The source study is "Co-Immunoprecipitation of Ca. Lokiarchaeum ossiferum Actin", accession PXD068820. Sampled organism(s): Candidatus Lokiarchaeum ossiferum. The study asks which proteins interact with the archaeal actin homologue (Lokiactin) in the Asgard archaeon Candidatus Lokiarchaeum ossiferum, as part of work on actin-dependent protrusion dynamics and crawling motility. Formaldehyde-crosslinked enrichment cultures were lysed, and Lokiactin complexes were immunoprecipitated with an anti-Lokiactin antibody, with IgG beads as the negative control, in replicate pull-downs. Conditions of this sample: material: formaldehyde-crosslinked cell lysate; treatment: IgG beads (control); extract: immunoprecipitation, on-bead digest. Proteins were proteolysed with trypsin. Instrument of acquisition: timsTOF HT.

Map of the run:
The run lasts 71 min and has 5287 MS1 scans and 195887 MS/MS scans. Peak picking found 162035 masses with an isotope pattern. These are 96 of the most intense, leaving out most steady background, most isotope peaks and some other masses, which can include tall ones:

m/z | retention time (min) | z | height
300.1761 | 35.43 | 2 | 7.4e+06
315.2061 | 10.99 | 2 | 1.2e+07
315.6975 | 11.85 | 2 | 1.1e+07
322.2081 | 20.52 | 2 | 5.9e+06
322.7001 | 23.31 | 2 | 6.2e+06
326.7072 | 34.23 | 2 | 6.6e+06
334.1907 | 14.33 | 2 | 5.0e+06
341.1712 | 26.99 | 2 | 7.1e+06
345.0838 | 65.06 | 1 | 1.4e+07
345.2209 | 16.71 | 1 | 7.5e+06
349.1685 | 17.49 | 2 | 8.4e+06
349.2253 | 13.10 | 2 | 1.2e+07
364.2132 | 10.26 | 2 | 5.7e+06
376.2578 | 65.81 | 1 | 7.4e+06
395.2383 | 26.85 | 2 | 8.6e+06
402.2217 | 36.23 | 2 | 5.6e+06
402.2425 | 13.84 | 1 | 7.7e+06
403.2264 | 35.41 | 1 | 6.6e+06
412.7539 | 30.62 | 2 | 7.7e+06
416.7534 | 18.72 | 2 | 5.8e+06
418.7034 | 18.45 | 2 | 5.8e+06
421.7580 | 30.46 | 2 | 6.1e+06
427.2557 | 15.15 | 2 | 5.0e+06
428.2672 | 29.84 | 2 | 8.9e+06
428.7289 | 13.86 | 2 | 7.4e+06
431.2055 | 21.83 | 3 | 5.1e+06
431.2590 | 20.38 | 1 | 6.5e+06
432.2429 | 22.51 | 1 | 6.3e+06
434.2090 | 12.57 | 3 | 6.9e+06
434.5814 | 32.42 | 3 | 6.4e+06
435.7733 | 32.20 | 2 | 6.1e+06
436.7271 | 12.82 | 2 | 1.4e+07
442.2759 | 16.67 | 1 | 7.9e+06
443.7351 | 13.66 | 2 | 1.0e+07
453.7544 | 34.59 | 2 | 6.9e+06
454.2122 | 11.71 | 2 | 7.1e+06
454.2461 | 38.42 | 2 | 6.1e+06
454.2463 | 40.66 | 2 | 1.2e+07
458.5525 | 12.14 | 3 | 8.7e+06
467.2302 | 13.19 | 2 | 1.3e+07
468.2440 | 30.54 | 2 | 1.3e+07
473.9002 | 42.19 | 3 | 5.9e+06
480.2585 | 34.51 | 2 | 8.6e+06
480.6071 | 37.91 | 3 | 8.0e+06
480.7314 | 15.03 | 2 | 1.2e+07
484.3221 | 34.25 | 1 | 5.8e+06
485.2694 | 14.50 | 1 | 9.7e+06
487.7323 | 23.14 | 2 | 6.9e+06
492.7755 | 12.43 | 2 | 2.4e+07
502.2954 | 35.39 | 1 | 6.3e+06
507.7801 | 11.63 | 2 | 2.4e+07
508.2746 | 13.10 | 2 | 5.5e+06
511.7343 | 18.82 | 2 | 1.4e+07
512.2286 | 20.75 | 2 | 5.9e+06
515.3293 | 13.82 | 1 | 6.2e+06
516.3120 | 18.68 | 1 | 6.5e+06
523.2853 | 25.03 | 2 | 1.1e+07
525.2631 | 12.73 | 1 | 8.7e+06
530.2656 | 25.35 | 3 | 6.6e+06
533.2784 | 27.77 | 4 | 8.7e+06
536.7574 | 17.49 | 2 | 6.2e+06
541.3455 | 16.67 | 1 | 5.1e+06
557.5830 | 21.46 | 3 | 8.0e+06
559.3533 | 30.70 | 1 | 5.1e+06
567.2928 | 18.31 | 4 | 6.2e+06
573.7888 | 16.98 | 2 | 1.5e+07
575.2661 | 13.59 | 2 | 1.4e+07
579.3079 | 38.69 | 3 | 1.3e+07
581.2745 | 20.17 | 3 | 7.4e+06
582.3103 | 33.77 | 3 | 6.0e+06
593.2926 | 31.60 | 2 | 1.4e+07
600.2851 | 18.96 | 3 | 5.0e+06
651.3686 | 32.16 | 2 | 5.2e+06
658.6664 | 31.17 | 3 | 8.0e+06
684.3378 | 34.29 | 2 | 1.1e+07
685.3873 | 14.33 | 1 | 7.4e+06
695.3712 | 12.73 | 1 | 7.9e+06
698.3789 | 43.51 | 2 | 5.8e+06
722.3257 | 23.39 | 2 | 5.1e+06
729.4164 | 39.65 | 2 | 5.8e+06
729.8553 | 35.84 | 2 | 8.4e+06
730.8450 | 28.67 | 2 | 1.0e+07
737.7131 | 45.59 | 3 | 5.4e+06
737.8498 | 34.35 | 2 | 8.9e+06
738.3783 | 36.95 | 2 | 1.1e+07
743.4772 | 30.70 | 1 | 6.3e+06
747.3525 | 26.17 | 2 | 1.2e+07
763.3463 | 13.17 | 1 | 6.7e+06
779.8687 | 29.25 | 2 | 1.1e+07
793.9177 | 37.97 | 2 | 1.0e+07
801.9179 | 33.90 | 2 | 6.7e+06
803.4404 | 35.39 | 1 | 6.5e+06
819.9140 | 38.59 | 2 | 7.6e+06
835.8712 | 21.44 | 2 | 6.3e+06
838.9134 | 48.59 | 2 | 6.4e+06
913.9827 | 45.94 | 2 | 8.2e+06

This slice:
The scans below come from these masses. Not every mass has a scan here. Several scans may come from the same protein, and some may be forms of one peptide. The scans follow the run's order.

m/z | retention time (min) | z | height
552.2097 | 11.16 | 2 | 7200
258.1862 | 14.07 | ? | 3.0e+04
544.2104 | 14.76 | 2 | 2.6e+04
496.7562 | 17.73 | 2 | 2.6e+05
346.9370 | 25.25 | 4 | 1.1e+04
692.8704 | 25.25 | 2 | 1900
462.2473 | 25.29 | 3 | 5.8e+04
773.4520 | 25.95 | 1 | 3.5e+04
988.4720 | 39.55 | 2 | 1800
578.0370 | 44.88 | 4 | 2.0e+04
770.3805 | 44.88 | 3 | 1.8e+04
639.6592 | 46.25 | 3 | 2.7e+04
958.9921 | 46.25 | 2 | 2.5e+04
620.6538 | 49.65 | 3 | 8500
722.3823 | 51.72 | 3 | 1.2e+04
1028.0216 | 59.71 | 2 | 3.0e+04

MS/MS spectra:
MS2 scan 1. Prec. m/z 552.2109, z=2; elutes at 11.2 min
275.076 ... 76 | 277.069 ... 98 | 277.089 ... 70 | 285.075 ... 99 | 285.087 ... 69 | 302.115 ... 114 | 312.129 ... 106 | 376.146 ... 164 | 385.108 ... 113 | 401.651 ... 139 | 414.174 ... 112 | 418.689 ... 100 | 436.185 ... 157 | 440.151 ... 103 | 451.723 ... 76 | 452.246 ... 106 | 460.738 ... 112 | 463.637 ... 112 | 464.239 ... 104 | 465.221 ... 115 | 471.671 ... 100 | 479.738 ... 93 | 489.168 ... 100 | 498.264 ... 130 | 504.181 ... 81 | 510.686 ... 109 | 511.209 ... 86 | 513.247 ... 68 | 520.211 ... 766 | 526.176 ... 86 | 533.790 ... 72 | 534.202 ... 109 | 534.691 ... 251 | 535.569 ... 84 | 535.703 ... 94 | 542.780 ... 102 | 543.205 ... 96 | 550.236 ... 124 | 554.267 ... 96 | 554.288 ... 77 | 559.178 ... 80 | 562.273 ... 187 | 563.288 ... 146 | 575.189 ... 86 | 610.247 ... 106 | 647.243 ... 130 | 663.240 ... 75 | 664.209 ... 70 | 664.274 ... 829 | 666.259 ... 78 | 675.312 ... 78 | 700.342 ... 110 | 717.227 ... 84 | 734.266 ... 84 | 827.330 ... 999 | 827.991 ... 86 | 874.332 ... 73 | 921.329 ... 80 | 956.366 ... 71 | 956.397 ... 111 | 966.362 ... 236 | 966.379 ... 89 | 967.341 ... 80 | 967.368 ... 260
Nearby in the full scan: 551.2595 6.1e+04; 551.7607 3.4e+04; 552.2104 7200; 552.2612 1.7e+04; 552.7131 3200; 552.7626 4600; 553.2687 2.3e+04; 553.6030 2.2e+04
Suggested sequence: M(ox)EYNNC(cam)EK (confidence 0.99)
Peak annotations:
275.076 ... 76 ? | 277.069 ... 98 ? | 277.089 ... 70 b2 | 285.075 ... 99 ? | 285.087 ... 69 ? | 302.115 ... 114 ? | 312.129 ... 106 ? | 376.146 ... 164 ? | 385.108 ... 113 ? | 401.651 ... 139 ? | 414.174 ... 112 y6(2+) | 418.689 ... 100 ? | 436.185 ... 157 y3 | 440.151 ... 103 b3 | 451.723 ... 76 ? | 452.246 ... 106 ? | 460.738 ... 112 ? | 463.637 ... 112 ? | 464.239 ... 104 ? | 465.221 ... 115 ? | 471.671 ... 100 ? | 479.738 ... 93 ? | 489.168 ... 100 ? | 498.264 ... 130 ? | 504.181 ... 81 ? | 510.686 ... 109 ? | 511.209 ... 86 ? | 513.247 ... 68 ? | 520.211 ... 766 precursor-CH4SO(2+) | 526.176 ... 86 ? | 533.790 ... 72 ? | 534.202 ... 109 ? | 534.691 ... 251 ? | 535.569 ... 84 ? | 535.703 ... 94 ? | 542.780 ... 102 ? | 543.205 ... 96 precursor-H2O(2+) | 550.236 ... 124 y4 | 554.267 ... 96 ? | 554.288 ... 77 ? | 559.178 ... 80 ? | 562.273 ... 187 ? | 563.288 ... 146 ? | 575.189 ... 86 ? | 610.247 ... 106 ? | 647.243 ... 130 y5-NH3 | 663.240 ... 75 ? | 664.209 ... 70 ? | 664.274 ... 829 y5 | 666.259 ... 78 ? | 675.312 ... 78 ? | 700.342 ... 110 ? | 717.227 ... 84 ? | 734.266 ... 84 ? | 827.330 ... 999 y6 | 827.991 ... 86 ? | 874.332 ... 73 ? | 921.329 ... 80 ? | 956.366 ... 71 y7 | 956.397 ... 111 ? | 966.362 ... 236 ? | 966.379 ... 89 ? | 967.341 ... 80 ? | 967.368 ... 260 ?

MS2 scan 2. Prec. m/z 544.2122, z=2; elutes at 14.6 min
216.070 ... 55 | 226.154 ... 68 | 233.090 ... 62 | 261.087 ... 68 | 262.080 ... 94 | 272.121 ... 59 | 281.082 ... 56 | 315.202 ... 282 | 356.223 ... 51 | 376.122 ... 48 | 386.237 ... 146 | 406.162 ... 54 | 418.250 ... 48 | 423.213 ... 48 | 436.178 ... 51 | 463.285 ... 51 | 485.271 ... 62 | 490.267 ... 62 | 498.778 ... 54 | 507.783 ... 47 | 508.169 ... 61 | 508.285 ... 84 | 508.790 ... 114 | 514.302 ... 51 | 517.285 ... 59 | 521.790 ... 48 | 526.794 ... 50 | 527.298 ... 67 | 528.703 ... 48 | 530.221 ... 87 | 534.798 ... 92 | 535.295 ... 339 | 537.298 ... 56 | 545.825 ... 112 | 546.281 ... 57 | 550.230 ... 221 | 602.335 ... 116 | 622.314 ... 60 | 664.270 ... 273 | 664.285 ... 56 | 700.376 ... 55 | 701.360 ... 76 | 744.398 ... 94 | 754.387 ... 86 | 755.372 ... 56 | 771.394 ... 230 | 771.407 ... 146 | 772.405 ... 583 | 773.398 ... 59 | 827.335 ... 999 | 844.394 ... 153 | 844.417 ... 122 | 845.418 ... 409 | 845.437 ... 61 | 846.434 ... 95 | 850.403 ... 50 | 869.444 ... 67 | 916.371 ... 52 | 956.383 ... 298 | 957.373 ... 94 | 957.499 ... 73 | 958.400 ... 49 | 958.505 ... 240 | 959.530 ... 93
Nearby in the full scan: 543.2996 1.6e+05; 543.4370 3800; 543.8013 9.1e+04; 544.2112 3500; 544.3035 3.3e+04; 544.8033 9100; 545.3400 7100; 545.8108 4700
Against scan 1, this peptide measures about 16.00 Da lighter. The peaks in common include that scan's y3, y4, y5, y6 and y7. Moved by the same mass: that scan's b2 to 261.09.
Suggested sequence: MEYNNC(cam)EK (confidence 0.99)
Peak annotations:
216.070 ... 55 ? | 226.154 ... 68 ? | 233.090 ... 62 ? | 261.087 ... 68 b2 | 262.080 ... 94 ? | 272.121 ... 59 ? | 281.082 ... 56 ? | 315.202 ... 282 ? | 356.223 ... 51 ? | 376.122 ... 48 ? | 386.237 ... 146 ? | 406.162 ... 54 ? | 418.250 ... 48 ? | 423.213 ... 48 ? | 436.178 ... 51 y3 | 463.285 ... 51 ? | 485.271 ... 62 ? | 490.267 ... 62 ? | 498.778 ... 54 ? | 507.783 ... 47 ? | 508.169 ... 61 ? | 508.285 ... 84 ? | 508.790 ... 114 ? | 514.302 ... 51 ? | 517.285 ... 59 ? | 521.790 ... 48 ? | 526.794 ... 50 ? | 527.298 ... 67 ? | 528.703 ... 48 ? | 530.221 ... 87 ? | 534.798 ... 92 ? | 535.295 ... 339 ? | 537.298 ... 56 ? | 545.825 ... 112 ? | 546.281 ... 57 ? | 550.230 ... 221 y4 | 602.335 ... 116 ? | 622.314 ... 60 ? | 664.270 ... 273 y5 | 664.285 ... 56 ? | 700.376 ... 55 ? | 701.360 ... 76 ? | 744.398 ... 94 ? | 754.387 ... 86 ? | 755.372 ... 56 ? | 771.394 ... 230 ? | 771.407 ... 146 ? | 772.405 ... 583 ? | 773.398 ... 59 ? | 827.335 ... 999 y6 | 844.394 ... 153 ? | 844.417 ... 122 ? | 845.418 ... 409 ? | 845.437 ... 61 ? | 846.434 ... 95 ? | 850.403 ... 50 ? | 869.444 ... 67 ? | 916.371 ... 52 ? | 956.383 ... 298 y7 | 957.373 ... 94 ? | 957.499 ... 73 ? | 958.400 ... 49 ? | 958.505 ... 240 ? | 959.530 ... 93 ?

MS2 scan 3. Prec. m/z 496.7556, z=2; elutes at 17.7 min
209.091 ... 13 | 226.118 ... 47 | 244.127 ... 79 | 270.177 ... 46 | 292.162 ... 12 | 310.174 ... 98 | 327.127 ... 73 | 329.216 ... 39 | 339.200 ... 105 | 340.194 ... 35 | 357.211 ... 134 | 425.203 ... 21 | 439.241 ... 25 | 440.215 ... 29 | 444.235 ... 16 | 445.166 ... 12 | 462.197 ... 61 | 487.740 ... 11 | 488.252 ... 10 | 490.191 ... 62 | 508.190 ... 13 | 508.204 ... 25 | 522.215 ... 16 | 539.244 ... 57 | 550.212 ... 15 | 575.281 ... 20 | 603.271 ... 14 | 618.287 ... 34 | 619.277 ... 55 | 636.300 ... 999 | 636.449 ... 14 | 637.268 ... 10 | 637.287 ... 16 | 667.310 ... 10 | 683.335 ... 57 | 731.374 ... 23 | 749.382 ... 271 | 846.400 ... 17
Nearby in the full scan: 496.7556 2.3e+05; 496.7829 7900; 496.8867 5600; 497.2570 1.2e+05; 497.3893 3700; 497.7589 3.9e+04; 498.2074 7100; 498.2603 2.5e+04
Suggested sequence: DKIPNDYK (confidence 0.99)
Peak annotations:
209.091 ... 13 ? | 226.118 ... 47 b2-H2O | 244.127 ... 79 b2 | 270.177 ... 46 ? | 292.162 ... 12 ? | 310.174 ... 98 y2 | 327.127 ... 73 int PND | 329.216 ... 39 a3 | 339.200 ... 105 b3-H2O | 340.194 ... 35 ? | 357.211 ... 134 b3 | 425.203 ... 21 y3 | 439.241 ... 25 y7(2+) | 440.215 ... 29 int IPND | 444.235 ... 16 ? | 445.166 ... 12 ? | 462.197 ... 61 ? | 487.740 ... 11 ? | 488.252 ... 10 ? | 490.191 ... 62 int PNDY | 508.190 ... 13 ? | 508.204 ... 25 ? | 522.215 ... 16 y4-NH3 | 539.244 ... 57 y4 | 550.212 ... 15 ? | 575.281 ... 20 ? | 603.271 ... 14 ? | 618.287 ... 34 y5-H2O | 619.277 ... 55 y5-NH3 | 636.300 ... 999 y5 | 636.449 ... 14 ? | 637.268 ... 10 ? | 637.287 ... 16 ? | 667.310 ... 10 ? | 683.335 ... 57 b6 | 731.374 ... 23 y6-H2O | 749.382 ... 271 y6 | 846.400 ... 17 b7

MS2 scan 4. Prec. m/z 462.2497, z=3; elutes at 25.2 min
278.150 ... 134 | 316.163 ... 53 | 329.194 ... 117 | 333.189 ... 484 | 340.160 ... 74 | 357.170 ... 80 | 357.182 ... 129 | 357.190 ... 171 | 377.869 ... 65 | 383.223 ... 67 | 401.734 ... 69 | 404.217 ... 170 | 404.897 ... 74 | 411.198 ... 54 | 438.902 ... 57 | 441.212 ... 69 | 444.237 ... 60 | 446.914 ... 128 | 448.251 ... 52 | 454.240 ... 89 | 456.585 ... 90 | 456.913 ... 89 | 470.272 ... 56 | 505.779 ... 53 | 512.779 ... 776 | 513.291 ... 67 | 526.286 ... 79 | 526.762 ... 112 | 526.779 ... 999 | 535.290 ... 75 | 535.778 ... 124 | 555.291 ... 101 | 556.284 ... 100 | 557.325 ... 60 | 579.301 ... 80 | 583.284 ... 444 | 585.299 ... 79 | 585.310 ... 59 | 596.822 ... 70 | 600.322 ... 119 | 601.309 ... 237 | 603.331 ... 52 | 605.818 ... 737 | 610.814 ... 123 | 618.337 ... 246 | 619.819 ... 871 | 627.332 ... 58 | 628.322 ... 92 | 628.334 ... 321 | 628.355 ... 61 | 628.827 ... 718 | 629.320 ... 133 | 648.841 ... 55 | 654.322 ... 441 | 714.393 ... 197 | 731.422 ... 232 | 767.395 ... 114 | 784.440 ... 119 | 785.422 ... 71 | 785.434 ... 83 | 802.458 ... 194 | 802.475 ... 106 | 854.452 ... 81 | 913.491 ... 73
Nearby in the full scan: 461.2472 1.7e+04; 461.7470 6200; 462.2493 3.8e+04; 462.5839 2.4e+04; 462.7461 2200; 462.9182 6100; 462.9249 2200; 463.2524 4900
Suggested sequence: AREPEAIREWK (confidence 0.99)
Peak annotations:
278.150 ... 134 ? | 316.163 ... 53 y2-NH3 | 329.194 ... 117 a3 | 333.189 ... 484 y2 | 340.160 ... 74 b3-NH3 | 357.170 ... 80 ? | 357.182 ... 129 ? | 357.190 ... 171 b3 | 377.869 ... 65 ? | 383.223 ... 67 ? | 401.734 ... 69 y6(2+) | 404.217 ... 170 ? | 404.897 ... 74 ? | 411.198 ... 54 ? | 438.902 ... 57 ? | 441.212 ... 69 ? | 444.237 ... 60 ? | 446.914 ... 128 ? | 448.251 ... 52 ? | 454.240 ... 89 b4 | 456.585 ... 90 ? | 456.913 ... 89 ? | 470.272 ... 56 int EAIR | 505.779 ... 53 y8-H2O(2+) | 512.779 ... 776 ? | 513.291 ... 67 ? | 526.286 ... 79 ? | 526.762 ... 112 ? | 526.779 ... 999 b9(2+) | 535.290 ... 75 ? | 535.778 ... 124 ? | 555.291 ... 101 a5 | 556.284 ... 100 ? | 557.325 ... 60 ? | 579.301 ... 80 y9(2+) | 583.284 ... 444 b5 | 585.299 ... 79 ? | 585.310 ... 59 ? | 596.822 ... 70 ? | 600.322 ... 119 y4-H2O | 601.309 ... 237 y4-NH3 | 603.331 ... 52 ? | 605.818 ... 737 ? | 610.814 ... 123 b10-H2O(2+) | 618.337 ... 246 y4 | 619.819 ... 871 b10(2+) | 627.332 ... 58 ? | 628.322 ... 92 ? | 628.334 ... 321 ? | 628.355 ... 61 ? | 628.827 ... 718 ? | 629.320 ... 133 ? | 648.841 ... 55 y10-NH3(2+) | 654.322 ... 441 b6 | 714.393 ... 197 y5-NH3 | 731.422 ... 232 y5 | 767.395 ... 114 ? | 784.440 ... 119 y6-H2O | 785.422 ... 71 ? | 785.434 ... 83 y6-NH3 | 802.458 ... 194 y6 | 802.475 ... 106 ? | 854.452 ... 81 ? | 913.491 ... 73 y7-H2O

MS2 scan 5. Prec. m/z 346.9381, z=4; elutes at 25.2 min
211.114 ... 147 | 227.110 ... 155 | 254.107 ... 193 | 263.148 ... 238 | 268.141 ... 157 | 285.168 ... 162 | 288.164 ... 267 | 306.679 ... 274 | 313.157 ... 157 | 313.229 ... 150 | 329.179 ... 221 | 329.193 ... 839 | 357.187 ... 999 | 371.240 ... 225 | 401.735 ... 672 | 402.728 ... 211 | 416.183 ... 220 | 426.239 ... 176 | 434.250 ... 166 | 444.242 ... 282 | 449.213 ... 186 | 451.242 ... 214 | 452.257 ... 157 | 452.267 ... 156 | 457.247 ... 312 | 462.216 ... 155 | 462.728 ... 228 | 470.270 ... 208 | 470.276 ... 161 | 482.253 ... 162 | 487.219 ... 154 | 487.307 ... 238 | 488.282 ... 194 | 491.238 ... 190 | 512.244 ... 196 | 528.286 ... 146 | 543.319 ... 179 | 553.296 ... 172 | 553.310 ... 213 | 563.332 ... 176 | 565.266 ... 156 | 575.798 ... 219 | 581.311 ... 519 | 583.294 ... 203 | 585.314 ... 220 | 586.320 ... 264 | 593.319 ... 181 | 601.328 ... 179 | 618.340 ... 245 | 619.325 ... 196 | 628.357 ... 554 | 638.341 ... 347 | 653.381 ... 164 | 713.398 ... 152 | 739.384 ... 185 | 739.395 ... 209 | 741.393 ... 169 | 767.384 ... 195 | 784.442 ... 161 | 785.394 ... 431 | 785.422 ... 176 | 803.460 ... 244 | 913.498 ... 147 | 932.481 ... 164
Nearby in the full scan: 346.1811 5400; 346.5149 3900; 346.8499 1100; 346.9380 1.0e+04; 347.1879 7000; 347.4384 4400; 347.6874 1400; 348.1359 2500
The same neutral mass as scan 4, in a different charge state and at about the same time. Recurring here: scan 4's b3, b5, y4 and y6(2+).
Suggested sequence: AREPEAIREWK (confidence 0.70)
Peak annotations:
211.114 ... 147 ? | 227.110 ... 155 ? | 254.107 ... 193 ? | 263.148 ... 238 ? | 268.141 ... 157 ? | 285.168 ... 162 ? | 288.164 ... 267 ? | 306.679 ... 274 ? | 313.157 ... 157 ? | 313.229 ... 150 ? | 329.179 ... 221 y10(4+) | 329.193 ... 839 a3 | 357.187 ... 999 b3 | 371.240 ... 225 ? | 401.735 ... 672 y6(2+) | 402.728 ... 211 ? | 416.183 ... 220 ? | 426.239 ... 176 ? | 434.250 ... 166 ? | 444.242 ... 282 ? | 449.213 ... 186 ? | 451.242 ... 214 ? | 452.257 ... 157 ? | 452.267 ... 156 ? | 457.247 ... 312 y7-H2O(2+) | 462.216 ... 155 ? | 462.728 ... 228 ? | 470.270 ... 208 int EAIR | 470.276 ... 161 ? | 482.253 ... 162 ? | 487.219 ... 154 ? | 487.307 ... 238 ? | 488.282 ... 194 ? | 491.238 ... 190 ? | 512.244 ... 196 int REPE | 528.286 ... 146 ? | 543.319 ... 179 ? | 553.296 ... 172 ? | 553.310 ... 213 ? | 563.332 ... 176 ? | 565.266 ... 156 b5-H2O | 575.798 ... 219 ? | 581.311 ... 519 ? | 583.294 ... 203 b5 | 585.314 ... 220 int IREW | 586.320 ... 264 ? | 593.319 ... 181 ? | 601.328 ... 179 ? | 618.340 ... 245 y4 | 619.325 ... 196 ? | 628.357 ... 554 ? | 638.341 ... 347 ? | 653.381 ... 164 ? | 713.398 ... 152 y5-H2O | 739.384 ... 185 ? | 739.395 ... 209 ? | 741.393 ... 169 ? | 767.384 ... 195 ? | 784.442 ... 161 y6-H2O | 785.394 ... 431 ? | 785.422 ... 176 y6-NH3 | 803.460 ... 244 ? | 913.498 ... 147 y7-H2O | 932.481 ... 164 ?

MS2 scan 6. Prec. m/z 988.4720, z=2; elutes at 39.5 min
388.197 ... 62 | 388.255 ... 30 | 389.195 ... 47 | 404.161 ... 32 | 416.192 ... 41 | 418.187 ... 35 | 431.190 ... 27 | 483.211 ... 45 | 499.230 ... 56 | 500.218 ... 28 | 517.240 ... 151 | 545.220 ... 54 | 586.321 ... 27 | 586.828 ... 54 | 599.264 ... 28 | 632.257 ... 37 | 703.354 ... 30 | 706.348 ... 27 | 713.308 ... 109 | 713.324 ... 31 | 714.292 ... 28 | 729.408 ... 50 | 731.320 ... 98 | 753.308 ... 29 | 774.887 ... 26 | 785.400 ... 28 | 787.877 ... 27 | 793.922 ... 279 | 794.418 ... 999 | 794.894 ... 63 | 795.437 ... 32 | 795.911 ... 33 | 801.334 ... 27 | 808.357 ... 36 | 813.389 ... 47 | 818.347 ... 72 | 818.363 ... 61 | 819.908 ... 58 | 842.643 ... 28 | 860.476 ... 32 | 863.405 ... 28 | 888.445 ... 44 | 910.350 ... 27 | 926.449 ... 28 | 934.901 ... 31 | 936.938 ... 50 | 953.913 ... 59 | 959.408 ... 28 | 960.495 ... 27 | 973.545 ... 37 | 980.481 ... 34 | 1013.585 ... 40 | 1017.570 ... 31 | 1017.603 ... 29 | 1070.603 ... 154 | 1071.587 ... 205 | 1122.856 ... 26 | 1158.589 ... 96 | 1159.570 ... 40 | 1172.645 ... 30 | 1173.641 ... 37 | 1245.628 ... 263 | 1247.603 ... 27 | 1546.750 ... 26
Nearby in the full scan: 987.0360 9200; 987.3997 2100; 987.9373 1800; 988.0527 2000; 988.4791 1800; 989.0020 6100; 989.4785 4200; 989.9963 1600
Suggested sequence: SNDIDSVSPTDSEIQQLK (confidence 0.90)
Peak annotations:
388.197 ... 62 ? | 388.255 ... 30 y3 | 389.195 ... 47 ? | 404.161 ... 32 ? | 416.192 ... 41 ? | 418.187 ... 35 ? | 431.190 ... 27 ? | 483.211 ... 45 ? | 499.230 ... 56 ? | 500.218 ... 28 ? | 517.240 ... 151 ? | 545.220 ... 54 b5 | 586.321 ... 27 ? | 586.828 ... 54 ? | 599.264 ... 28 ? | 632.257 ... 37 b6 | 703.354 ... 30 ? | 706.348 ... 27 ? | 713.308 ... 109 b7-H2O | 713.324 ... 31 ? | 714.292 ... 28 b7-NH3 | 729.408 ... 50 ? | 731.320 ... 98 b7 | 753.308 ... 29 ? | 774.887 ... 26 ? | 785.400 ... 28 ? | 787.877 ... 27 ? | 793.922 ... 279 ? | 794.418 ... 999 ? | 794.894 ... 63 ? | 795.437 ... 32 ? | 795.911 ... 33 ? | 801.334 ... 27 b8-NH3 | 808.357 ... 36 ? | 813.389 ... 47 ? | 818.347 ... 72 b8 | 818.363 ... 61 ? | 819.908 ... 58 ? | 842.643 ... 28 ? | 860.476 ... 32 ? | 863.405 ... 28 ? | 888.445 ... 44 ? | 910.350 ... 27 ? | 926.449 ... 28 ? | 934.901 ... 31 ? | 936.938 ... 50 ? | 953.913 ... 59 ? | 959.408 ... 28 ? | 960.495 ... 27 y8 | 973.545 ... 37 ? | 980.481 ... 34 ? | 1013.585 ... 40 ? | 1017.570 ... 31 ? | 1017.603 ... 29 ? | 1070.603 ... 154 ? | 1071.587 ... 205 ? | 1122.856 ... 26 ? | 1158.589 ... 96 y10 | 1159.570 ... 40 ? | 1172.645 ... 30 ? | 1173.641 ... 37 ? | 1245.628 ... 263 y11 | 1247.603 ... 27 ? | 1546.750 ... 26 y14

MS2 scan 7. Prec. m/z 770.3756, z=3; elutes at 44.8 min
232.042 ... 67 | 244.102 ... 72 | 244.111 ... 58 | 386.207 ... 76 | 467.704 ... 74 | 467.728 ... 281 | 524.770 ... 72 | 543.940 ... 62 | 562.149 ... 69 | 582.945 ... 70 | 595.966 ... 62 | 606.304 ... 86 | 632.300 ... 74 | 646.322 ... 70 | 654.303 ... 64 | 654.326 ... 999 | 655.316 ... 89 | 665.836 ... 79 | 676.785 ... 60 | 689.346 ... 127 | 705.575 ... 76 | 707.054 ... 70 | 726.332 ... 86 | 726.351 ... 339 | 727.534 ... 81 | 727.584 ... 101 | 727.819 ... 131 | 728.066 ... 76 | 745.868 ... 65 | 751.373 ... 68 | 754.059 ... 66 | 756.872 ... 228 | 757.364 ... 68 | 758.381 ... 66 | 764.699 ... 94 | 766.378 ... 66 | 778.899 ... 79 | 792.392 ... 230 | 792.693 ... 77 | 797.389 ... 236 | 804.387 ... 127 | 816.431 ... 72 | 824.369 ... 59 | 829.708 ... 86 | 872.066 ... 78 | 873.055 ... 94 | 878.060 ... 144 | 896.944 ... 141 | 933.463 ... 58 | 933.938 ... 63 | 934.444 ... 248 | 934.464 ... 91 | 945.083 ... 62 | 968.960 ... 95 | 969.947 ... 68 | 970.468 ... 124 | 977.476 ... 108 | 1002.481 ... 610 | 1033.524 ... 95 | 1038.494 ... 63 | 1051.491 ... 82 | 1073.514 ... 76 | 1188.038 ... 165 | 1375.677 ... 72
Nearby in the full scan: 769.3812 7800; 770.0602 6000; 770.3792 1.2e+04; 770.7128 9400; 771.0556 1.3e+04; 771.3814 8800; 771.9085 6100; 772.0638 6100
Suggested sequence: GWINYRPDPYIHAPMTYSK (confidence 0.90)
Peak annotations:
232.042 ... 67 ? | 244.102 ... 72 ? | 244.111 ... 58 b2 | 386.207 ... 76 ? | 467.704 ... 74 ? | 467.728 ... 281 y8(2+) | 524.770 ... 72 ? | 543.940 ... 62 ? | 562.149 ... 69 ? | 582.945 ... 70 ? | 595.966 ... 62 ? | 606.304 ... 86 ? | 632.300 ... 74 ? | 646.322 ... 70 ? | 654.303 ... 64 ? | 654.326 ... 999 y11(2+) | 655.316 ... 89 ? | 665.836 ... 79 ? | 676.785 ... 60 ? | 689.346 ... 127 y17(3+) | 705.575 ... 76 ? | 707.054 ... 70 ? | 726.332 ... 86 ? | 726.351 ... 339 y6 | 727.534 ... 81 ? | 727.584 ... 101 ? | 727.819 ... 131 ? | 728.066 ... 76 ? | 745.868 ... 65 ? | 751.373 ... 68 y13-H2O(2+) | 754.059 ... 66 ? | 756.872 ... 228 b12(2+) | 757.364 ... 68 ? | 758.381 ... 66 ? | 764.699 ... 94 precursor-NH3(3+) | 766.378 ... 66 ? | 778.899 ... 79 ? | 792.392 ... 230 b13(2+) | 792.693 ... 77 ? | 797.389 ... 236 y7 | 804.387 ... 127 ? | 816.431 ... 72 ? | 824.369 ... 59 ? | 829.708 ... 86 ? | 872.066 ... 78 ? | 873.055 ... 94 ? | 878.060 ... 144 ? | 896.944 ... 141 ? | 933.463 ... 58 ? | 933.938 ... 63 ? | 934.444 ... 248 y8 | 934.464 ... 91 ? | 945.083 ... 62 ? | 968.960 ... 95 ? | 969.947 ... 68 ? | 970.468 ... 124 ? | 977.476 ... 108 ? | 1002.481 ... 610 b8 | 1033.524 ... 95 y17(2+) | 1038.494 ... 63 b17(2+) | 1051.491 ... 82 ? | 1073.514 ... 76 b18-NH3(2+) | 1188.038 ... 165 ? | 1375.677 ... 72 b11

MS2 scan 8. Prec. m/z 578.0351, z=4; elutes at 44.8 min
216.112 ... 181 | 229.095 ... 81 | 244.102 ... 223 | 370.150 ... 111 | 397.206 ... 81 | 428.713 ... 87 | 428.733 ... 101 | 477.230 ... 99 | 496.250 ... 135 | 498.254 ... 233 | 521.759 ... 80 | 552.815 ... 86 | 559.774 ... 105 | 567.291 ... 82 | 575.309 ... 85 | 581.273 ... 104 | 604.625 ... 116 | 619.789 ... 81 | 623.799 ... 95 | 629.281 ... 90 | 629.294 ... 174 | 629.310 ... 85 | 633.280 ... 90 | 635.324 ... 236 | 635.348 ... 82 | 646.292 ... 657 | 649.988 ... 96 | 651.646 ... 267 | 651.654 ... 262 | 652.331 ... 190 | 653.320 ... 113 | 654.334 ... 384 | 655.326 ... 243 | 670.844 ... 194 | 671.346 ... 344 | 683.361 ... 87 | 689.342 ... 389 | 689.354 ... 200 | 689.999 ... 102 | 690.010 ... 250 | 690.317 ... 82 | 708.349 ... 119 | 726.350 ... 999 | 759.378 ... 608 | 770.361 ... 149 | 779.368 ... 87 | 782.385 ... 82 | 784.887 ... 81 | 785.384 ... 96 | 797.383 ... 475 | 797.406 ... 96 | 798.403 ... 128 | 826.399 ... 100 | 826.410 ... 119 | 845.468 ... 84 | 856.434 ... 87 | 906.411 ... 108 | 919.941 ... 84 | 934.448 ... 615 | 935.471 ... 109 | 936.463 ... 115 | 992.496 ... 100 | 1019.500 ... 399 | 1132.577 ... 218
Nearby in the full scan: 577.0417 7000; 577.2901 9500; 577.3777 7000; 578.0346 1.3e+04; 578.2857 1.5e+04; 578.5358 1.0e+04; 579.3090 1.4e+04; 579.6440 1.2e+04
Same neutral mass as scan 7, in a different charge state and at about the same time. Shared peaks include that scan's y6, y7, y8 and y17(3+).
Suggested sequence: GWINYRPDPYIHAPMTYSK (confidence 0.99)
Peak annotations:
216.112 ... 181 a2 | 229.095 ... 81 ? | 244.102 ... 223 ? | 370.150 ... 111 ? | 397.206 ... 81 y3 | 428.713 ... 87 ? | 428.733 ... 101 ? | 477.230 ... 99 ? | 496.250 ... 135 ? | 498.254 ... 233 y4 | 521.759 ... 80 ? | 552.815 ... 86 ? | 559.774 ... 105 ? | 567.291 ... 82 ? | 575.309 ... 85 ? | 581.273 ... 104 ? | 604.625 ... 116 b15(3+) | 619.789 ... 81 ? | 623.799 ... 95 ? | 629.281 ... 90 ? | 629.294 ... 174 y5 | 629.310 ... 85 ? | 633.280 ... 90 ? | 635.324 ... 236 ? | 635.348 ... 82 ? | 646.292 ... 657 ? | 649.988 ... 96 ? | 651.646 ... 267 y16(3+) | 651.654 ... 262 ? | 652.331 ... 190 ? | 653.320 ... 113 ? | 654.334 ... 384 ? | 655.326 ... 243 ? | 670.844 ... 194 ? | 671.346 ... 344 ? | 683.361 ... 87 ? | 689.342 ... 389 y17(3+) | 689.354 ... 200 ? | 689.999 ... 102 ? | 690.010 ... 250 ? | 690.317 ... 82 ? | 708.349 ... 119 ? | 726.350 ... 999 y6 | 759.378 ... 608 ? | 770.361 ... 149 ? | 779.368 ... 87 y7-H2O | 782.385 ... 82 ? | 784.887 ... 81 ? | 785.384 ... 96 ? | 797.383 ... 475 y7 | 797.406 ... 96 ? | 798.403 ... 128 ? | 826.399 ... 100 ? | 826.410 ... 119 ? | 845.468 ... 84 ? | 856.434 ... 87 ? | 906.411 ... 108 ? | 919.941 ... 84 y15(2+) | 934.448 ... 615 y8 | 935.471 ... 109 ? | 936.463 ... 115 ? | 992.496 ... 100 ? | 1019.500 ... 399 ? | 1132.577 ... 218 ?

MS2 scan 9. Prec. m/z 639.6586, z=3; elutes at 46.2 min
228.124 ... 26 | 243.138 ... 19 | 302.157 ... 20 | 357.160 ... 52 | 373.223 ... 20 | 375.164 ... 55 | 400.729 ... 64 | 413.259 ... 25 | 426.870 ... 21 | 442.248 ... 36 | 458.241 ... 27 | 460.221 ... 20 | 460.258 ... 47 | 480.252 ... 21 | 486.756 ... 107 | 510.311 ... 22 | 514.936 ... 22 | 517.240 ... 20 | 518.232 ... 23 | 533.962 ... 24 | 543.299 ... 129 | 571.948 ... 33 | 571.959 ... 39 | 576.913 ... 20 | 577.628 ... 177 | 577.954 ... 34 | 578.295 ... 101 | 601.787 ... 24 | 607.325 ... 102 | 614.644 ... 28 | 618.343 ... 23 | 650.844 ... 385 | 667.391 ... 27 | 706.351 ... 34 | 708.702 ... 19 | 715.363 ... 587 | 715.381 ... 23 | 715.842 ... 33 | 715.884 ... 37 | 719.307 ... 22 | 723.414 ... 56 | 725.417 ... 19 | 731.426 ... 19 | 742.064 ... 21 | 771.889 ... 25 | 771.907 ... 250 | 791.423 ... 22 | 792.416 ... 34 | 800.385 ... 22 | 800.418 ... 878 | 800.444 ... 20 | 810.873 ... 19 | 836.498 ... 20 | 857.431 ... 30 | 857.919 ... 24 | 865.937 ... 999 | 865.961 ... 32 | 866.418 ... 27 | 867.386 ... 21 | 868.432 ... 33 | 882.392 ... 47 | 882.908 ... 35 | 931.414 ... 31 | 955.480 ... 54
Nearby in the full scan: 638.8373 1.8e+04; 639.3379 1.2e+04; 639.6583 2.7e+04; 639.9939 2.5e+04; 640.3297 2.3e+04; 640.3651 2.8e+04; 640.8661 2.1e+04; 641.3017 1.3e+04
Suggested sequence: SVMGLESQIGDC(cam)IVRPR (confidence 0.99)
Peak annotations:
228.124 ... 26 ? | 243.138 ... 19 ? | 302.157 ... 20 ? | 357.160 ... 52 b4-H2O | 373.223 ... 20 ? | 375.164 ... 55 b4 | 400.729 ... 64 y6(2+) | 413.259 ... 25 ? | 426.870 ... 21 ? | 442.248 ... 36 ? | 458.241 ... 27 y7(2+) | 460.221 ... 20 ? | 460.258 ... 47 ? | 480.252 ... 21 ? | 486.756 ... 107 y8(2+) | 510.311 ... 22 y4-NH3 | 514.936 ... 22 ? | 517.240 ... 20 ? | 518.232 ... 23 ? | 533.962 ... 24 ? | 543.299 ... 129 y9(2+) | 571.948 ... 33 ? | 571.959 ... 39 ? | 576.913 ... 20 ? | 577.628 ... 177 y15(3+) | 577.954 ... 34 ? | 578.295 ... 101 ? | 601.787 ... 24 ? | 607.325 ... 102 y10(2+) | 614.644 ... 28 ? | 618.343 ... 23 ? | 650.844 ... 385 y11(2+) | 667.391 ... 27 ? | 706.351 ... 34 y12-H2O(2+) | 708.702 ... 19 ? | 715.363 ... 587 y12(2+) | 715.381 ... 23 ? | 715.842 ... 33 ? | 715.884 ... 37 ? | 719.307 ... 22 ? | 723.414 ... 56 ? | 725.417 ... 19 ? | 731.426 ... 19 ? | 742.064 ... 21 ? | 771.889 ... 25 ? | 771.907 ... 250 y13(2+) | 791.423 ... 22 y14-H2O(2+) | 792.416 ... 34 ? | 800.385 ... 22 ? | 800.418 ... 878 y14(2+) | 800.444 ... 20 y6 | 810.873 ... 19 ? | 836.498 ... 20 ? | 857.431 ... 30 y15-NH3(2+) | 857.919 ... 24 ? | 865.937 ... 999 y15(2+) | 865.961 ... 32 ? | 866.418 ... 27 ? | 867.386 ... 21 ? | 868.432 ... 33 ? | 882.392 ... 47 ? | 882.908 ... 35 ? | 931.414 ... 31 ? | 955.480 ... 54 y8-NH3

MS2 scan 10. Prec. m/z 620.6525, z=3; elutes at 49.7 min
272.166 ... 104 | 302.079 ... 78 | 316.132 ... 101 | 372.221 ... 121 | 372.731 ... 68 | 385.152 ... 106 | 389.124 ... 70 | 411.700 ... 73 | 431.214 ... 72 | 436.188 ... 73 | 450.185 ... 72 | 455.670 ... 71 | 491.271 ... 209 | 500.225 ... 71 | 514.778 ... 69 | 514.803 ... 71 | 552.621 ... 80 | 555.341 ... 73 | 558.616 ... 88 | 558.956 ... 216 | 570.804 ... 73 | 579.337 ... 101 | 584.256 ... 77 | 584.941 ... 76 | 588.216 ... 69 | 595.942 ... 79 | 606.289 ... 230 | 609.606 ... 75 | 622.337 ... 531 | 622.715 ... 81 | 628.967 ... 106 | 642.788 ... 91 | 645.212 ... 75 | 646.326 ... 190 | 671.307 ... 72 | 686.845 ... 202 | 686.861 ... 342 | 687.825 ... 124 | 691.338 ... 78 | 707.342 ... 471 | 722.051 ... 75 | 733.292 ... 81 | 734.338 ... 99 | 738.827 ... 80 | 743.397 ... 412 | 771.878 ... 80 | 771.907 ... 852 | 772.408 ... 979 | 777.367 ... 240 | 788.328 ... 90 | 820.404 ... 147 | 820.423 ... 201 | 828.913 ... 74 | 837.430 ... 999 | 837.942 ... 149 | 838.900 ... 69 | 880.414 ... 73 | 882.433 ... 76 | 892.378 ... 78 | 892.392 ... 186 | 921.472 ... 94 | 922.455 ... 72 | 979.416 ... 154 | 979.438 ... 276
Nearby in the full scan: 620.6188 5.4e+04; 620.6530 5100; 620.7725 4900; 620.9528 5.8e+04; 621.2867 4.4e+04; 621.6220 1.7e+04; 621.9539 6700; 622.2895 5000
Compared with scan 9, the neutral mass is about 57.02 Da lighter. Shifted by that mass, divided by the ion's charge: scan 9's y6(2+) to 372.22, y9(2+) to 514.78, y11(2+) to 622.34, y12(2+) to 686.86, y13(2+) to 743.40.
Suggested sequence: SVMGLESQIGDCIVRPR (confidence 0.99)
Peak annotations:
272.166 ... 104 y2 | 302.079 ... 78 ? | 316.132 ... 101 ? | 372.221 ... 121 y6(2+) | 372.731 ... 68 ? | 385.152 ... 106 ? | 389.124 ... 70 ? | 411.700 ... 73 ? | 431.214 ... 72 ? | 436.188 ... 73 ? | 450.185 ... 72 ? | 455.670 ... 71 ? | 491.271 ... 209 ? | 500.225 ... 71 ? | 514.778 ... 69 y9(2+) | 514.803 ... 71 ? | 552.621 ... 80 ? | 555.341 ... 73 ? | 558.616 ... 88 ? | 558.956 ... 216 ? | 570.804 ... 73 ? | 579.337 ... 101 ? | 584.256 ... 77 ? | 584.941 ... 76 ? | 588.216 ... 69 ? | 595.942 ... 79 ? | 606.289 ... 230 ? | 609.606 ... 75 ? | 622.337 ... 531 y11(2+) | 622.715 ... 81 ? | 628.967 ... 106 ? | 642.788 ... 91 ? | 645.212 ... 75 ? | 646.326 ... 190 ? | 671.307 ... 72 ? | 686.845 ... 202 ? | 686.861 ... 342 y12(2+) | 687.825 ... 124 ? | 691.338 ... 78 ? | 707.342 ... 471 ? | 722.051 ... 75 ? | 733.292 ... 81 ? | 734.338 ... 99 ? | 738.827 ... 80 ? | 743.397 ... 412 y13(2+) | 771.878 ... 80 ? | 771.907 ... 852 y14(2+) | 772.408 ... 979 y14(2+) isotope | 777.367 ... 240 ? | 788.328 ... 90 ? | 820.404 ... 147 ? | 820.423 ... 201 ? | 828.913 ... 74 y15-NH3(2+) | 837.430 ... 999 y15(2+) | 837.942 ... 149 ? | 838.900 ... 69 ? | 880.414 ... 73 ? | 882.433 ... 76 ? | 892.378 ... 78 ? | 892.392 ... 186 ? | 921.472 ... 94 ? | 922.455 ... 72 ? | 979.416 ... 154 ? | 979.438 ... 276 ?

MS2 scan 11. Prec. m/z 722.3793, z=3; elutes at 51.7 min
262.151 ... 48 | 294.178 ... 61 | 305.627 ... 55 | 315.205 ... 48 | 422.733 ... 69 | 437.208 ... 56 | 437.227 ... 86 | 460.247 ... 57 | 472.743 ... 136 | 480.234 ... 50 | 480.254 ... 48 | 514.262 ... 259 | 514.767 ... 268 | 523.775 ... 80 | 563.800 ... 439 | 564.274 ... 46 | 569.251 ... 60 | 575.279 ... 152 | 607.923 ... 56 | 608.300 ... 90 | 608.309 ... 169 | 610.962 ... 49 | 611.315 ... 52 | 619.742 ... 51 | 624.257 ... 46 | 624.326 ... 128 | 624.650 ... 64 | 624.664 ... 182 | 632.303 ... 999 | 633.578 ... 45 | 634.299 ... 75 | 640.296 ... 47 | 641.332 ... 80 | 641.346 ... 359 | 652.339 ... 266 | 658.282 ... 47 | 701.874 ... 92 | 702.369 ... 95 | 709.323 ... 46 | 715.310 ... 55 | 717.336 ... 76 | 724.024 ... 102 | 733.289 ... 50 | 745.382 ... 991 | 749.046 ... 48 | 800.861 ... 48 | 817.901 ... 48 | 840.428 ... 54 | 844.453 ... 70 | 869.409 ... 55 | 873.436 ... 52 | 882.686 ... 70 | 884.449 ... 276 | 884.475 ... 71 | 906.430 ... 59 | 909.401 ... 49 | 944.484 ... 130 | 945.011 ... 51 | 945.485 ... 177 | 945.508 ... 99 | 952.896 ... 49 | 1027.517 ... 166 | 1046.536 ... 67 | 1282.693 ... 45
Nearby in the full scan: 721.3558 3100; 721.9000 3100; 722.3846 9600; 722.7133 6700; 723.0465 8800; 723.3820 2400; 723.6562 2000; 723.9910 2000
Suggested sequence: YIPPVADGAPPAATVLGDGIDR (confidence 0.90)
Peak annotations:
262.151 ... 48 ? | 294.178 ... 61 ? | 305.627 ... 55 ? | 315.205 ... 48 ? | 422.733 ... 69 y8(2+) | 437.208 ... 56 ? | 437.227 ... 86 ? | 460.247 ... 57 y4 | 472.743 ... 136 ? | 480.234 ... 50 ? | 480.254 ... 48 ? | 514.262 ... 259 ? | 514.767 ... 268 ? | 523.775 ... 80 ? | 563.800 ... 439 ? | 564.274 ... 46 ? | 569.251 ... 60 ? | 575.279 ... 152 y5 | 607.923 ... 56 ? | 608.300 ... 90 ? | 608.309 ... 169 ? | 610.962 ... 49 ? | 611.315 ... 52 ? | 619.742 ... 51 ? | 624.257 ... 46 ? | 624.326 ... 128 ? | 624.650 ... 64 ? | 624.664 ... 182 ? | 632.303 ... 999 y6 | 633.578 ... 45 ? | 634.299 ... 75 ? | 640.296 ... 47 ? | 641.332 ... 80 ? | 641.346 ... 359 y13(2+) | 652.339 ... 266 ? | 658.282 ... 47 ? | 701.874 ... 92 ? | 702.369 ... 95 ? | 709.323 ... 46 ? | 715.310 ... 55 ? | 717.336 ... 76 ? | 724.024 ... 102 ? | 733.289 ... 50 ? | 745.382 ... 991 y7 | 749.046 ... 48 ? | 800.861 ... 48 ? | 817.901 ... 48 ? | 840.428 ... 54 ? | 844.453 ... 70 y8 | 869.409 ... 55 ? | 873.436 ... 52 ? | 882.686 ... 70 ? | 884.449 ... 276 b9 | 884.475 ... 71 ? | 906.430 ... 59 ? | 909.401 ... 49 ? | 944.484 ... 130 ? | 945.011 ... 51 ? | 945.485 ... 177 ? | 945.508 ... 99 y9 | 952.896 ... 49 ? | 1027.517 ... 166 ? | 1046.536 ... 67 ? | 1282.693 ... 45 ?

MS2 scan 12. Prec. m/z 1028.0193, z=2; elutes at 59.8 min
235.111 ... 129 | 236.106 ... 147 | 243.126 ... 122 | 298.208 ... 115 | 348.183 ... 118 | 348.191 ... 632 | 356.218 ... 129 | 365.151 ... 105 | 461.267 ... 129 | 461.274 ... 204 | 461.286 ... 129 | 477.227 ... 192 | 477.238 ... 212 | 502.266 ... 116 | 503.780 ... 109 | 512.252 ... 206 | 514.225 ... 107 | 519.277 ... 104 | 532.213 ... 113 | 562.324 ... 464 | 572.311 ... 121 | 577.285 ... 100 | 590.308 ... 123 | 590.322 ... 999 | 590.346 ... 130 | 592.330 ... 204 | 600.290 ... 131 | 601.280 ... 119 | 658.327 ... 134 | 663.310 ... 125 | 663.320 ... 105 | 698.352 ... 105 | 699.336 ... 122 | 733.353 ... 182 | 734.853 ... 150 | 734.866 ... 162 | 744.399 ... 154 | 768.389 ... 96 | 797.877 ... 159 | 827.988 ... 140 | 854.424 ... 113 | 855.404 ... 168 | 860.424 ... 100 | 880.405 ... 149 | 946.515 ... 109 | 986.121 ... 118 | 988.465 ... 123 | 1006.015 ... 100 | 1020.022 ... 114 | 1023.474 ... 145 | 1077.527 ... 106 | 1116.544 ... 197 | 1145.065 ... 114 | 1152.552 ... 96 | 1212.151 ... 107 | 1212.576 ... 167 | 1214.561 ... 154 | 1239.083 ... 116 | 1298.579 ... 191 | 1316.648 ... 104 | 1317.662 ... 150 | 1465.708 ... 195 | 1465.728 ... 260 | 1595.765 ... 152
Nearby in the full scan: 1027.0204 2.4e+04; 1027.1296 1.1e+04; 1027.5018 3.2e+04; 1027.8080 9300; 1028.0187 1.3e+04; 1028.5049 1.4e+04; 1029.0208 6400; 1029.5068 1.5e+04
Suggested sequence: YAIIEPGVTNGELWAYMK (confidence 0.90)
Peak annotations:
235.111 ... 129 b2 | 236.106 ... 147 ? | 243.126 ... 122 ? | 298.208 ... 115 ? | 348.183 ... 118 ? | 348.191 ... 632 b3 | 356.218 ... 129 int IIE | 365.151 ... 105 ? | 461.267 ... 129 ? | 461.274 ... 204 b4 | 461.286 ... 129 ? | 477.227 ... 192 ? | 477.238 ... 212 ? | 502.266 ... 116 ? | 503.780 ... 109 ? | 512.252 ... 206 y4 | 514.225 ... 107 ? | 519.277 ... 104 ? | 532.213 ... 113 ? | 562.324 ... 464 a5 | 572.311 ... 121 b5-H2O | 577.285 ... 100 ? | 590.308 ... 123 ? | 590.322 ... 999 b5 | 590.346 ... 130 ? | 592.330 ... 204 ? | 600.290 ... 131 ? | 601.280 ... 119 ? | 658.327 ... 134 ? | 663.310 ... 125 ? | 663.320 ... 105 ? | 698.352 ... 105 ? | 699.336 ... 122 ? | 733.353 ... 182 y13(2+) | 734.853 ... 150 ? | 734.866 ... 162 ? | 744.399 ... 154 b7 | 768.389 ... 96 ? | 797.877 ... 159 y14(2+) | 827.988 ... 140 ? | 854.424 ... 113 y15(2+) | 855.404 ... 168 ? | 860.424 ... 100 ? | 880.405 ... 149 ? | 946.515 ... 109 ? | 986.121 ... 118 ? | 988.465 ... 123 ? | 1006.015 ... 100 ? | 1020.022 ... 114 ? | 1023.474 ... 145 ? | 1077.527 ... 106 ? | 1116.544 ... 197 ? | 1145.065 ... 114 ? | 1152.552 ... 96 ? | 1212.151 ... 107 ? | 1212.576 ... 167 y10 | 1214.561 ... 154 ? | 1239.083 ... 116 ? | 1298.579 ... 191 ? | 1316.648 ... 104 ? | 1317.662 ... 150 ? | 1465.708 ... 195 y13 | 1465.728 ... 260 ? | 1595.765 ... 152 ?

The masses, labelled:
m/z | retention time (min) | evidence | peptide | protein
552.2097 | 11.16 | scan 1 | M(ox)EYNNC(cam)EK | FAD-binding PCMH-type domain-containing protein (A0ABY6I174)
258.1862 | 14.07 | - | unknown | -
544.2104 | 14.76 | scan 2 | MEYNNC(cam)EK | FAD-binding PCMH-type domain-containing protein (A0ABY6I174)
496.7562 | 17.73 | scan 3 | DKIPNDYK | FAD-binding PCMH-type domain-containing protein (A0ABY6I174)
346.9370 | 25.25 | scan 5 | AREPEAIREWK (uncertain) | FAD-binding PCMH-type domain-containing protein (A0ABY6I174), if the peptide is right
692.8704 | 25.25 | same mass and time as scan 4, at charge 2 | AREPEAIREWK | FAD-binding PCMH-type domain-containing protein (A0ABY6I174)
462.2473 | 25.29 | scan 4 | AREPEAIREWK | FAD-binding PCMH-type domain-containing protein (A0ABY6I174)
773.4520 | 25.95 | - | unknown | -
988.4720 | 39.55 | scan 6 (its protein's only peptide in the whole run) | SNDIDSVSPTDSEIQQLK | Glycerol-3-phosphate dehydrogenase (A0ABY6HLY9) (rests on one peptide)
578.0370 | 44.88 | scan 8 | GWINYRPDPYIHAPMTYSK | FAD-binding PCMH-type domain-containing protein (A0ABY6I174)
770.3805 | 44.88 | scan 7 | GWINYRPDPYIHAPMTYSK | FAD-binding PCMH-type domain-containing protein (A0ABY6I174)
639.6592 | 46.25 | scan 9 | SVMGLESQIGDC(cam)IVRPR | FAD-binding PCMH-type domain-containing protein (A0ABY6I174)
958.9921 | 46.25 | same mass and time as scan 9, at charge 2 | SVMGLESQIGDC(cam)IVRPR | FAD-binding PCMH-type domain-containing protein (A0ABY6I174)
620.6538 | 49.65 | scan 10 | SVMGLESQIGDCIVRPR | FAD-binding PCMH-type domain-containing protein (A0ABY6I174)
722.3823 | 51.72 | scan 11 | YIPPVADGAPPAATVLGDGIDR | FAD-binding PCMH-type domain-containing protein (A0ABY6I174)
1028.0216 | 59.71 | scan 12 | YAIIEPGVTNGELWAYMK | FAD-binding PCMH-type domain-containing protein (A0ABY6I174)

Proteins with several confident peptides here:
- Scans 1, 2, 3, 4, 7, 8, 9, 10, 11 and 12: 7 peptides of FAD-binding PCMH-type domain-containing protein (NEF87_004856, A0ABY6I174). These scans cover residues 1-8, 37-53, 112-129, 135-156, 284-291, 334-344 and 448-466 of its 495 residues. Scan 5 may belong here too.